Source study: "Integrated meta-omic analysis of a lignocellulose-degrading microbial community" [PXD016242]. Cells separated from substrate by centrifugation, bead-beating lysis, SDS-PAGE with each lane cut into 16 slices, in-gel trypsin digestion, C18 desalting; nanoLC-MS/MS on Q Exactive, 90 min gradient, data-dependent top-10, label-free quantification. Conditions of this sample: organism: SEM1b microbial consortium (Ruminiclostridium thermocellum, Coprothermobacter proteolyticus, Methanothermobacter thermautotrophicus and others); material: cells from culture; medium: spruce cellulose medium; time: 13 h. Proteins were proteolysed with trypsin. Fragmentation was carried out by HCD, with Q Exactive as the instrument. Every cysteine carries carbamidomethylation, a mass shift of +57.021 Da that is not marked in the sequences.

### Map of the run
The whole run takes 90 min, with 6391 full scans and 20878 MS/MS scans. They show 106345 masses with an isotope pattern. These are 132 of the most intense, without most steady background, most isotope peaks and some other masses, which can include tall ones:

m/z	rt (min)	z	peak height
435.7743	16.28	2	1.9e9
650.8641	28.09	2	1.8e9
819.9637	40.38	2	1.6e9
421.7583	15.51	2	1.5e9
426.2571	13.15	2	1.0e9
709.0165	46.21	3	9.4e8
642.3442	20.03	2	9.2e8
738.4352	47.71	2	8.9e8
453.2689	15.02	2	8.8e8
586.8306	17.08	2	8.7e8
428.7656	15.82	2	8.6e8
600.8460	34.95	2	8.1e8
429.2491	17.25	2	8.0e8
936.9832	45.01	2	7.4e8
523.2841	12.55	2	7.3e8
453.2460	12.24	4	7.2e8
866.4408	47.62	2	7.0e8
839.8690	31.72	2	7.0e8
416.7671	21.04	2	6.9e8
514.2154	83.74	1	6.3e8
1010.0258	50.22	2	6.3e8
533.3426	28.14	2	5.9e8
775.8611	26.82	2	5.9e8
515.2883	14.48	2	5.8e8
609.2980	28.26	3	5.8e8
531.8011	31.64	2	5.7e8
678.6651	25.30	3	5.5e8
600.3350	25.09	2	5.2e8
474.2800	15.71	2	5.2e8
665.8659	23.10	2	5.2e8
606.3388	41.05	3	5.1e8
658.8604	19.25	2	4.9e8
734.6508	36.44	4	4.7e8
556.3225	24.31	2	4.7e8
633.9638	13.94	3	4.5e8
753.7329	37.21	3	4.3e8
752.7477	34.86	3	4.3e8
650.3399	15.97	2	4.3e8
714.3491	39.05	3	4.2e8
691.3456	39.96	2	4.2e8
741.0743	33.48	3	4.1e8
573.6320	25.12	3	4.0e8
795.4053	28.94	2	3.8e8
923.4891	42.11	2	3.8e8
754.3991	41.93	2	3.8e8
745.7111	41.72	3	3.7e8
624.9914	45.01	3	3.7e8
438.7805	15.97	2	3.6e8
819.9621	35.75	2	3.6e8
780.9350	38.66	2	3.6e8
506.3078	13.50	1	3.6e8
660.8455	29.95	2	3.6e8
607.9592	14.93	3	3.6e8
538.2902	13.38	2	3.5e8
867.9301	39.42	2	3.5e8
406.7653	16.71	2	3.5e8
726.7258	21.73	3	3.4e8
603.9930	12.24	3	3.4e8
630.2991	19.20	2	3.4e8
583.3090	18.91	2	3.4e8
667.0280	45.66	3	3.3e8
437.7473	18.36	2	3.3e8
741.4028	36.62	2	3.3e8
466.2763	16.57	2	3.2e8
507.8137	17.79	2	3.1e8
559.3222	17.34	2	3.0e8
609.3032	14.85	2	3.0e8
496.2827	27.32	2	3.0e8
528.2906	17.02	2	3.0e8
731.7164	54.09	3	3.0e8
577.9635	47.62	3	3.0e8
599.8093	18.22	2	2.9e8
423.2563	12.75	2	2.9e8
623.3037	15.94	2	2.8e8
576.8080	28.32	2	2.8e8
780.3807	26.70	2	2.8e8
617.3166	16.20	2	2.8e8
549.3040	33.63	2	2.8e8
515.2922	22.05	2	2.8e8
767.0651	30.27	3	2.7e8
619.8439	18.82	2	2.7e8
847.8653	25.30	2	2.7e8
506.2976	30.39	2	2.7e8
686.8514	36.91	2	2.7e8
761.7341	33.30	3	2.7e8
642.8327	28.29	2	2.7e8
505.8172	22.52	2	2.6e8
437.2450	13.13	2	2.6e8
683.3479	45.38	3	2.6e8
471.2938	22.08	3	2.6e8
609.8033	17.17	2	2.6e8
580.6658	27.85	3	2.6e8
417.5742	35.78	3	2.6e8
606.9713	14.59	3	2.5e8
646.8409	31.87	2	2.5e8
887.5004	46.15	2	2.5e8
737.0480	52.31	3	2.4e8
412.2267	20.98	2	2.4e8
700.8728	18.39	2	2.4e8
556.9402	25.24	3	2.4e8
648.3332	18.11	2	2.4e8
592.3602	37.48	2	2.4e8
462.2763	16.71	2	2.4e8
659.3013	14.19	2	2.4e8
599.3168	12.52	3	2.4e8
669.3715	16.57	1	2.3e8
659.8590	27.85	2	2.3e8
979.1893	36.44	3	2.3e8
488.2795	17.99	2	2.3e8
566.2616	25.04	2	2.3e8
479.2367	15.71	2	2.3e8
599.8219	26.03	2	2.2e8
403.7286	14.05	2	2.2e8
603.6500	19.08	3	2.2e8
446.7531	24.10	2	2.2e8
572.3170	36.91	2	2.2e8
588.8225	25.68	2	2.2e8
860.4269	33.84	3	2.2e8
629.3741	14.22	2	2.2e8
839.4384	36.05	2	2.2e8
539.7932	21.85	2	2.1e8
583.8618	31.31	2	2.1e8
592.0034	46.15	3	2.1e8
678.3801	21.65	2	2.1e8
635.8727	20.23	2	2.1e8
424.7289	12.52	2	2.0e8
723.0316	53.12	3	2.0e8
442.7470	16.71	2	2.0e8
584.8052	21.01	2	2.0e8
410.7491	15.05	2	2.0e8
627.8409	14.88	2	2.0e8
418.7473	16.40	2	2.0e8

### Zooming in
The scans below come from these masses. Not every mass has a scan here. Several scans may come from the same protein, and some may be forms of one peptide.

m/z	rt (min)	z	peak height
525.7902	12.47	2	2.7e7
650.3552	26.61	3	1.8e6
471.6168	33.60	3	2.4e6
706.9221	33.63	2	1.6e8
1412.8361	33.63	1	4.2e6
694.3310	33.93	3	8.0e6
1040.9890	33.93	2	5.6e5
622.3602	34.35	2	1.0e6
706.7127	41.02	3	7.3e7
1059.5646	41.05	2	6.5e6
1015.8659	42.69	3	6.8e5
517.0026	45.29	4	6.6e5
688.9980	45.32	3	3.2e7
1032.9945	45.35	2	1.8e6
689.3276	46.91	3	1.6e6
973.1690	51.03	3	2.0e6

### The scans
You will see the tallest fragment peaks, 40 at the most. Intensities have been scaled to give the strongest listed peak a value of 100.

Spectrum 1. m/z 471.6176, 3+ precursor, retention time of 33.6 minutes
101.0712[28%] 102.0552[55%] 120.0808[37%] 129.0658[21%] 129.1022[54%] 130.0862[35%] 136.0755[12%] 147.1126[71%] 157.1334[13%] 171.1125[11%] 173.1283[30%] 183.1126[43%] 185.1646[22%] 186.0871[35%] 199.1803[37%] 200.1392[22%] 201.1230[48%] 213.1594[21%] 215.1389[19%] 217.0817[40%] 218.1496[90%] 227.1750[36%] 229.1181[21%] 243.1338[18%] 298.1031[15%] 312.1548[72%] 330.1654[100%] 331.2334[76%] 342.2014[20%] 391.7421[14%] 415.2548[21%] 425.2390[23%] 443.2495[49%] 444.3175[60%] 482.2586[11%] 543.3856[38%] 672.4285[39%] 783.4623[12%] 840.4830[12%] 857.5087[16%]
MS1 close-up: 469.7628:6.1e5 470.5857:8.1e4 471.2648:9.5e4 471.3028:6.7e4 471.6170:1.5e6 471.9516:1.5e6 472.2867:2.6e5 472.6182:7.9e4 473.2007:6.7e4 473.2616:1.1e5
Peaks accounted for:
147.1126 → y1
218.1496 → y2
331.2334 → y3
444.3175 → y4
543.3856 → y5
672.4285 → y6
857.5087 → y8
201.1230 → b2
330.1654 → b3
443.2495 → b4
129.1022 → y1-H2O
130.0862 → y1-NH3
200.1392 → y2-H2O
783.4623 → y7-NH3
391.7421 → y7-H2O 2+
840.4830 → y8-NH3
183.1126 → b2-H2O
312.1548 → b3-H2O
425.2390 → b4-H2O
173.1283 → a2
415.2548 → a4
171.1125 → internal LG
185.1646 → internal VI-CO
186.0871 → internal GQ
199.1803 → internal LL-CO
213.1594 → internal VI
215.1389 → internal EL-CO
217.0817 → internal SE
227.1750 → internal LL
229.1181 → internal EV
243.1338 → internal EL
342.2014 → internal EVI
101.0712 → immonium Q
102.0552 → immonium E
Best hit: LSELLGQEVILAK 0.99

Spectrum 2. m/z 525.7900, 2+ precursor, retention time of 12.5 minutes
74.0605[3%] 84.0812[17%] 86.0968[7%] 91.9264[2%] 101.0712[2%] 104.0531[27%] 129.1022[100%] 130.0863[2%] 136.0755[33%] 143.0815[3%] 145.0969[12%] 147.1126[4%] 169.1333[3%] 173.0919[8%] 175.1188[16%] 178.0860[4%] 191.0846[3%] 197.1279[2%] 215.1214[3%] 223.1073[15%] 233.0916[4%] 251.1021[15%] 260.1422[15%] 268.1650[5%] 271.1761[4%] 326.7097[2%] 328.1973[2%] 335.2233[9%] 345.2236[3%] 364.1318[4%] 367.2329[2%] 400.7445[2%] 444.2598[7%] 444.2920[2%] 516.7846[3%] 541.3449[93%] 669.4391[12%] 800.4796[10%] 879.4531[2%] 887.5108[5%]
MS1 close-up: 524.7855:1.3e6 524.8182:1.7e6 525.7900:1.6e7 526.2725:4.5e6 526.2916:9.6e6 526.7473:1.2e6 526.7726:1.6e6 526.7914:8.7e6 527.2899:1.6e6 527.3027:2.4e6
Peaks accounted for:
175.1188 → y1
345.2236 → y3
444.2920 → y4
541.3449 → y5
271.1761 → y5 2+
669.4391 → y6
335.2233 → y6 2+
800.4796 → y7
400.7445 → y7 2+
887.5108 → y8
444.2598 → y8 2+
251.1021 → b2
328.1973 → y3-NH3
326.7097 → y6-NH3 2+
233.0916 → b2-H2O
364.1318 → b3-H2O
223.1073 → a2
516.7846 → precursor-H2O 2+
169.1333 → internal PV-CO
197.1279 → internal PV
260.1422 → internal MK
268.1650 → internal PVA
367.2329 → internal PVAV
84.0812 → immonium K-NH3
104.0531 → immonium M
136.0755 → immonium Y
Best hit: YSMKPVAVR 0.99

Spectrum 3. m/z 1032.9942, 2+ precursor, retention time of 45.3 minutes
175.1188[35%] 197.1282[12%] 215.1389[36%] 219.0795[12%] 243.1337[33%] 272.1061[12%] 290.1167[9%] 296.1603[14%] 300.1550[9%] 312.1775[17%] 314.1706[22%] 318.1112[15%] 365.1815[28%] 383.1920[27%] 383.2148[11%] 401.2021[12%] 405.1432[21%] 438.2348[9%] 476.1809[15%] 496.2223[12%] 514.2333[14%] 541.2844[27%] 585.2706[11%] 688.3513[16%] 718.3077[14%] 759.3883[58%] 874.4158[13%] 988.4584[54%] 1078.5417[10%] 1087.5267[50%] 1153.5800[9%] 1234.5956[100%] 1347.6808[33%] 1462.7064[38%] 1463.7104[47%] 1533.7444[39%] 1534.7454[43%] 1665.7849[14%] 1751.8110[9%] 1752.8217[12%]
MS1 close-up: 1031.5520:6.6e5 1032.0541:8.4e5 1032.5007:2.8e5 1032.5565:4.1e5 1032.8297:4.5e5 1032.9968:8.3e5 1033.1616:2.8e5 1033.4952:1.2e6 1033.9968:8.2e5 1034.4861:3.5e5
Peaks accounted for:
175.1188 → y1
312.1775 → y2
383.2148 → y3
541.2844 → y5
688.3513 → y6
759.3883 → y7
874.4158 → y8
988.4584 → y9
1087.5267 → y10
1234.5956 → y11
1347.6808 → y12
1462.7064 → y13
1533.7444 → y14
1751.8110 → y16
243.1337 → b2
314.1706 → b3
401.2021 → b4
718.3077 → b7
296.1603 → b3-H2O
383.1920 → b4-H2O
514.2333 → b5-H2O
585.2706 → b6-H2O
215.1389 → a2
219.0795 → internal SM
272.1061 → internal ASM-H2O
290.1167 → internal ASM
300.1550 → internal ADI
318.1112 → internal MAD
405.1432 → internal SMAD
1463.7104 → y13 isotope
1534.7454 → y14 isotope
1752.8217 → y16 isotope
Best hit: ELASMADIFVNDAFGTAHR 0.99

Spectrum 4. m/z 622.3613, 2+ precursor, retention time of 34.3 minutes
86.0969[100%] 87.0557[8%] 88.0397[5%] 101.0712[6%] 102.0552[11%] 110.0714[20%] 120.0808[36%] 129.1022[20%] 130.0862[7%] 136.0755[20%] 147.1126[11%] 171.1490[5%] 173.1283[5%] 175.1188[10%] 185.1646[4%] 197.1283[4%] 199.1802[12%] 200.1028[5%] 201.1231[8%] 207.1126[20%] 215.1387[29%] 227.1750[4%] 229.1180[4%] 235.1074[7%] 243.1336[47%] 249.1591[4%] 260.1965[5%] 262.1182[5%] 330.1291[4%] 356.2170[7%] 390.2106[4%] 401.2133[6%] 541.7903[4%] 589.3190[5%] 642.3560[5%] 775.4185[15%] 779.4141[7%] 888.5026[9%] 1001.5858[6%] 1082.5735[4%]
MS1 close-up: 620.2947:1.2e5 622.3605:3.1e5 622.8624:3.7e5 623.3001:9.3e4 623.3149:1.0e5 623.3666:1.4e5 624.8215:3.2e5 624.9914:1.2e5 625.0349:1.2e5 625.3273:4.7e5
Peaks accounted for:
147.1126 → y1
260.1965 → y2
589.3190 → y5
775.4185 → y7
888.5026 → y8
1001.5858 → y9
243.1336 → b2
356.2170 → b3
129.1022 → y1-H2O
130.0862 → y1-NH3
215.1387 → a2
173.1283 → internal IS-CO
199.1802 → internal II-CO
201.1231 → internal IS
227.1750 → internal II
330.1291 → internal AEE
86.0969 → immonium L/I
102.0552 → immonium E
Best hit: LEIISVAEEIK 0.99

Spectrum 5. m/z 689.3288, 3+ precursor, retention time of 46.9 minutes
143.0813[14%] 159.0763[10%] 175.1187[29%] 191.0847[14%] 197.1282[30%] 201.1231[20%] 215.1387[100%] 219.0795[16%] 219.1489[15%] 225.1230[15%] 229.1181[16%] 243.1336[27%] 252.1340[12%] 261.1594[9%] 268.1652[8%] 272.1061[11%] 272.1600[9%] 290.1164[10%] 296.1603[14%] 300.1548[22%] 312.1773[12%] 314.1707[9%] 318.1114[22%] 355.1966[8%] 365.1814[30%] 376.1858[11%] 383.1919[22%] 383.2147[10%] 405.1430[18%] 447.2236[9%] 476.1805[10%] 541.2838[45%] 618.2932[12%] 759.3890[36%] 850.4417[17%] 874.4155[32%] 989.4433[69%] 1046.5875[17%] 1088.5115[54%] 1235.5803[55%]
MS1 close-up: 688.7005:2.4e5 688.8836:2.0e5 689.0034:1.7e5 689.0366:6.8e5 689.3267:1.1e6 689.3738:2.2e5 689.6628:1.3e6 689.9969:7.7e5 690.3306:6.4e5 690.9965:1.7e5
Relative to scan 3, this peptide measures about 0.99 Da heavier. Shared peaks include that scan's b2, b3, y1, y2, y3, y5, y7 and y8. Shifted by that mass: that scan's y9 to 989.4433, y10 to 1088.5115, y11 to 1235.5803.
Peaks accounted for:
175.1187 → y1
312.1773 → y2
383.2147 → y3
541.2838 → y5
759.3890 → y7
874.4155 → y8
989.4433 → y9
1088.5115 → y10
1235.5803 → y11
618.2932 → y11 2+
243.1336 → b2
314.1707 → b3
225.1230 → b2-H2O
296.1603 → b3-H2O
383.1919 → b4-H2O
215.1387 → a2
159.0763 → internal AS
191.0847 → internal SM-CO
201.1231 → internal DI-CO
219.0795 → internal SM
229.1181 → internal DI
261.1594 → internal IF
272.1061 → internal ASM-H2O
272.1600 → internal LAS
290.1164 → internal ASM
300.1548 → internal ADI
318.1114 → internal MAD
376.1858 → internal DIF
405.1430 → internal SMAD
447.2236 → internal ADIF
Best hit: ELASMADIFVN[+0.9840]DAFGTAHR 0.99

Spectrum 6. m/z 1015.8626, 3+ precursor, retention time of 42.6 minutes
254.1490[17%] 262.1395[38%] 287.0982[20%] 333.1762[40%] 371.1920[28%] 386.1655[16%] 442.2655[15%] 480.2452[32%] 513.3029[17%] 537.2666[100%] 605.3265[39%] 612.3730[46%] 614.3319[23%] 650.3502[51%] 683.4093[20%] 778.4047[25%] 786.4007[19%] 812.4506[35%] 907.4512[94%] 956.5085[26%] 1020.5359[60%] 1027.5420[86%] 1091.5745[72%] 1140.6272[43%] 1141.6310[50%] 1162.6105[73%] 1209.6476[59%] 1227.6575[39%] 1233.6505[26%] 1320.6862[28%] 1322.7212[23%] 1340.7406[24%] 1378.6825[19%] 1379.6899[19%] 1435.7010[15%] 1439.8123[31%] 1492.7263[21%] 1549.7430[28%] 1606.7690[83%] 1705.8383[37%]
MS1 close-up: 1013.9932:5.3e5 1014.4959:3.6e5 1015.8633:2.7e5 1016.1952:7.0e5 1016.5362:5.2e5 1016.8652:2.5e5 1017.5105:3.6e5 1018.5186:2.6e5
Peaks accounted for:
262.1395 → y2
333.1762 → y3
480.2452 → y4
537.2666 → y5
650.3502 → y6
778.4047 → y7
907.4512 → y8
1020.5359 → y9
1091.5745 → y10
1162.6105 → y11
1233.6505 → y12
1320.6862 → y13
1435.7010 → y14
1492.7263 → y15
1549.7430 → y16
1606.7690 → y17
1705.8383 → y18
442.2655 → b4
513.3029 → b5
612.3730 → b6
683.4093 → b7
812.4506 → b8
956.5085 → b10
1027.5420 → b11
1140.6272 → b12
1227.6575 → b13
614.3319 → b13 2+
1340.7406 → b14
1439.8123 → b15
1209.6476 → b13-H2O
605.3265 → b13-H2O 2+
1322.7212 → b14-H2O
287.0982 → internal GGGD
371.1920 → internal IEQ
1141.6310 → b12 isotope
Best hit: KIAEAVAESGAISIVGGGDSAAAIEQLGFADK 0.99

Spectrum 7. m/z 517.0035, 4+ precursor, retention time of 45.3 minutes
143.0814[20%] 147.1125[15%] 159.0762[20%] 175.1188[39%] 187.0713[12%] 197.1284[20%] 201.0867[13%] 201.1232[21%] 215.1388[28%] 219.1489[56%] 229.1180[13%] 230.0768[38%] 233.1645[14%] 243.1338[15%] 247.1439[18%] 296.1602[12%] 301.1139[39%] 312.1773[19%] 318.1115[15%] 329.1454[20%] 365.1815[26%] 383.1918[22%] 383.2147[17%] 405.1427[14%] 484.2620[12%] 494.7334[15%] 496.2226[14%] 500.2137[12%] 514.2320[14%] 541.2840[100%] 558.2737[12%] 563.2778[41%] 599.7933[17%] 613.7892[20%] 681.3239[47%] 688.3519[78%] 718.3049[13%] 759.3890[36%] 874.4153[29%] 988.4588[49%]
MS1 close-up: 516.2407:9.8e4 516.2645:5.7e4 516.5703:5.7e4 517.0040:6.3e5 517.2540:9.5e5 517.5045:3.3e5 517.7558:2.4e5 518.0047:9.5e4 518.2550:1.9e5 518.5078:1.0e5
Same neutral mass as scan 3, in a different charge state and at about the same time. The peaks in common include scan 3's y1, y2, y3, y5, y6, y7, y8 and y9.
Peaks accounted for:
175.1188 → y1
312.1773 → y2
383.2147 → y3
484.2620 → y4
541.2840 → y5
688.3519 → y6
759.3890 → y7
874.4153 → y8
988.4588 → y9
494.7334 → y9 2+
243.1338 → b2
718.3049 → b7
296.1602 → b3-H2O
383.1918 → b4-H2O
514.2320 → b5-H2O
215.1388 → a2
159.0762 → internal AS
187.0713 → internal AD
201.1232 → internal DI-CO
219.1489 → internal FV-CO
229.1180 → internal DI
230.0768 → internal ND
247.1439 → internal FV
301.1139 → internal NDA
318.1115 → internal MAD
329.1454 → internal VND
405.1427 → internal SMAD
Best hit: ELASMADIFVNDAFGTAHR 0.90

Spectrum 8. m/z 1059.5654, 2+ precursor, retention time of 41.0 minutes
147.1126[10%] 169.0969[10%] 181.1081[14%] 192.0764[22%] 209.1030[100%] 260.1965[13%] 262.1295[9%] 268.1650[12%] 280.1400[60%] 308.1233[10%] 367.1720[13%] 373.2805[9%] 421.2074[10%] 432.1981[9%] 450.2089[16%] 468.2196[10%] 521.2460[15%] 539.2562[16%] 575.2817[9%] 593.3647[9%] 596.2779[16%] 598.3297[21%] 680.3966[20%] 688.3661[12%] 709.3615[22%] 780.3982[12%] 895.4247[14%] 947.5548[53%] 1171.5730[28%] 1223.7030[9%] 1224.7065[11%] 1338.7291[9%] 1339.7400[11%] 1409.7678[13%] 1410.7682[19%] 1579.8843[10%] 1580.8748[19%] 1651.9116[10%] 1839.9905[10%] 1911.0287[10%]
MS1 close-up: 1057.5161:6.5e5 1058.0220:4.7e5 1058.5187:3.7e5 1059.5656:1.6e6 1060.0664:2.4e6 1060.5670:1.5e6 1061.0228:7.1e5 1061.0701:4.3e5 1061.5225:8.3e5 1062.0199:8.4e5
Peaks accounted for: none made
Best hit: no reliable match

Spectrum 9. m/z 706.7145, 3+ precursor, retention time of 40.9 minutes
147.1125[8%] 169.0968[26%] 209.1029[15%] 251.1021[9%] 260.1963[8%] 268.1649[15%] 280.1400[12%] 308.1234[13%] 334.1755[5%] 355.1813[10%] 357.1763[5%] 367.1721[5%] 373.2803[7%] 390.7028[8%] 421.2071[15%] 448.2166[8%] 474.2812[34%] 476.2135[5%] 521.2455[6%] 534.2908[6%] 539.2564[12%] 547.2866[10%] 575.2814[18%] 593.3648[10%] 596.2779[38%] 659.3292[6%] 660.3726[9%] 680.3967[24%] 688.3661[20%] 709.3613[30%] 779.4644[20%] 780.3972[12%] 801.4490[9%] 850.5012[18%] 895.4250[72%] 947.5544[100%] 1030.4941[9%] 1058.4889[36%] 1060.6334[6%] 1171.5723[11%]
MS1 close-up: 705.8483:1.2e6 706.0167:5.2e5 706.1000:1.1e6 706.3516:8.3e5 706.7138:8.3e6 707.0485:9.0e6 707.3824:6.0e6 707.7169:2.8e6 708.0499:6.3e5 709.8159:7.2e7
Peaks accounted for: none made
Best hit: unassigned

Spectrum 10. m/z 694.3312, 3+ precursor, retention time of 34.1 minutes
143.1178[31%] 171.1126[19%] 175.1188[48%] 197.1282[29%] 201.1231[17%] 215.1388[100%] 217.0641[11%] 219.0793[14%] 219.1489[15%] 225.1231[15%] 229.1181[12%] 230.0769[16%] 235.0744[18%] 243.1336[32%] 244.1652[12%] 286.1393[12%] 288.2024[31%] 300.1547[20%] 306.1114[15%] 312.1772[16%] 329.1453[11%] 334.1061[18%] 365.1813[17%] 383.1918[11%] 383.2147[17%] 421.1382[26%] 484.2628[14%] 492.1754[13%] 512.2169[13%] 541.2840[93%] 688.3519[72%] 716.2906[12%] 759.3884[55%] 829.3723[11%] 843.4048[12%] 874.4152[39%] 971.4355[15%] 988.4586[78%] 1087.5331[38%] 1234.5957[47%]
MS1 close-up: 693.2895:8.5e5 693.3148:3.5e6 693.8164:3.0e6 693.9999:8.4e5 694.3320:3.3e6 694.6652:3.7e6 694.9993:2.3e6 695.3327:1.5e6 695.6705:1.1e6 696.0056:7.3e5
Against scan 7, this peptide measures about 15.99 Da heavier. Recurring here: scan 7's y2, y3, y4, y5, y6, y7, y8 and y9.
Peaks accounted for:
175.1188 → y1
312.1772 → y2
383.2147 → y3
484.2628 → y4
541.2840 → y5
688.3519 → y6
759.3884 → y7
874.4152 → y8
988.4586 → y9
1087.5331 → y10
1234.5957 → y11
243.1336 → b2
971.4355 → y9-NH3
225.1231 → b2-H2O
383.1918 → b4-H2O
716.2906 → b7-H2O
829.3723 → b8-H2O
215.1388 → a2
201.1231 → internal DI-CO
217.0641 → internal SM[+15.9949]-H2O
219.0793 → internal M[+15.9949]A
229.1181 → internal DI
230.0769 → internal ND
235.0744 → internal SM[+15.9949]
300.1547 → internal ADI
306.1114 → internal ASM[+15.9949]
329.1453 → internal VND
334.1061 → internal M[+15.9949]AD
421.1382 → internal SM[+15.9949]AD
Best hit: ELASM[+15.9949]ADIFVNDAFGTAHR 0.99

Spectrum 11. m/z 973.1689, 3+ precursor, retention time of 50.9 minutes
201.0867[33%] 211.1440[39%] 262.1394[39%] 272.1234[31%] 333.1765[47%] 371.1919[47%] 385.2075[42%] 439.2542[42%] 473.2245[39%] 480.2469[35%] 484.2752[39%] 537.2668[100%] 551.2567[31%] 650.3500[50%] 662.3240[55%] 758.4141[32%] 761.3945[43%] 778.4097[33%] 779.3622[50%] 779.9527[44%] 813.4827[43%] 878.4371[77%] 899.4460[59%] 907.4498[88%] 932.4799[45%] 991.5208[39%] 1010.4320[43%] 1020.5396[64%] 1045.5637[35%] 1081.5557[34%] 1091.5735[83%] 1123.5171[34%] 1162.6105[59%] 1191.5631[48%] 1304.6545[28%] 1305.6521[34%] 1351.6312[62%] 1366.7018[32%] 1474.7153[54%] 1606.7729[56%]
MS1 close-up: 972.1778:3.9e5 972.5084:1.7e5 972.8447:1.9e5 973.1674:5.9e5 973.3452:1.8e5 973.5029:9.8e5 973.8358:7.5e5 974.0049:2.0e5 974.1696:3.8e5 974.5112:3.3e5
Relative to scan 6, this peptide measures about 128.08 Da lighter. The peaks in common include scan 6's y5, y6, y7, y8, y9, y10, y11 and y17. Shifted by that mass: scan 6's b11 to 899.4460 (b10 here).
Peaks accounted for:
262.1394 → y2
333.1765 → y3
480.2469 → y4
537.2668 → y5
650.3500 → y6
778.4097 → y7
907.4498 → y8
1020.5396 → y9
1091.5735 → y10
1162.6105 → y11
1606.7729 → y17
385.2075 → b4
484.2752 → b5
899.4460 → b10
1474.7153 → y15-H2O
1081.5557 → b12-H2O
201.0867 → internal AE
272.1234 → internal AEA
371.1919 → internal IEQ
Best hit: IAEAVAESGAISIVGGGDSAAAIEQLGFADK 0.90

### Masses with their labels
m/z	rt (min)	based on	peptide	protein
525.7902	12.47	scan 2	YSMKPVAVR	pgk
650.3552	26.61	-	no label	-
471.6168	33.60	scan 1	LSELLGQEVILAK	pgk
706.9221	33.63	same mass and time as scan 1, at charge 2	LSELLGQEVILAK	pgk
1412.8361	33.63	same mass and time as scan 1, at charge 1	LSELLGQEVILAK	pgk
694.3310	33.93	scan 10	ELASM[+15.9949]ADIFVNDAFGTAHR	pgk
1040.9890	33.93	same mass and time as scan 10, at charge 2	ELASM[+15.9949]ADIFVNDAFGTAHR	pgk
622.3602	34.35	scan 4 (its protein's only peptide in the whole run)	LEIISVAEEIK	TolC family protein (A3DGA7) (rests on one peptide)
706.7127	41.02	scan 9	no label	-
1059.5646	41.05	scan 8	no label	-
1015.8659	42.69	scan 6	KIAEAVAESGAISIVGGGDSAAAIEQLGFADK	pgk
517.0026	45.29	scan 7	ELASMADIFVNDAFGTAHR	pgk
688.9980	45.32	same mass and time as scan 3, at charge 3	ELASMADIFVNDAFGTAHR	pgk
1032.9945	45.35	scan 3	ELASMADIFVNDAFGTAHR	pgk
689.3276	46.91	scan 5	ELASMADIFVN[+0.9840]DAFGTAHR	pgk
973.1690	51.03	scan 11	IAEAVAESGAISIVGGGDSAAAIEQLGFADK	pgk

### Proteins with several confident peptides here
- Scans 1, 2, 3, 5, 6, 7, 10 and 11: 5 peptides of Phosphoglycerate kinase (pgk, L7VTZ3, Thermoclostridium stercorarium). These scans cover residues 75-96, 137-155 and 337-368 of its 400 residues.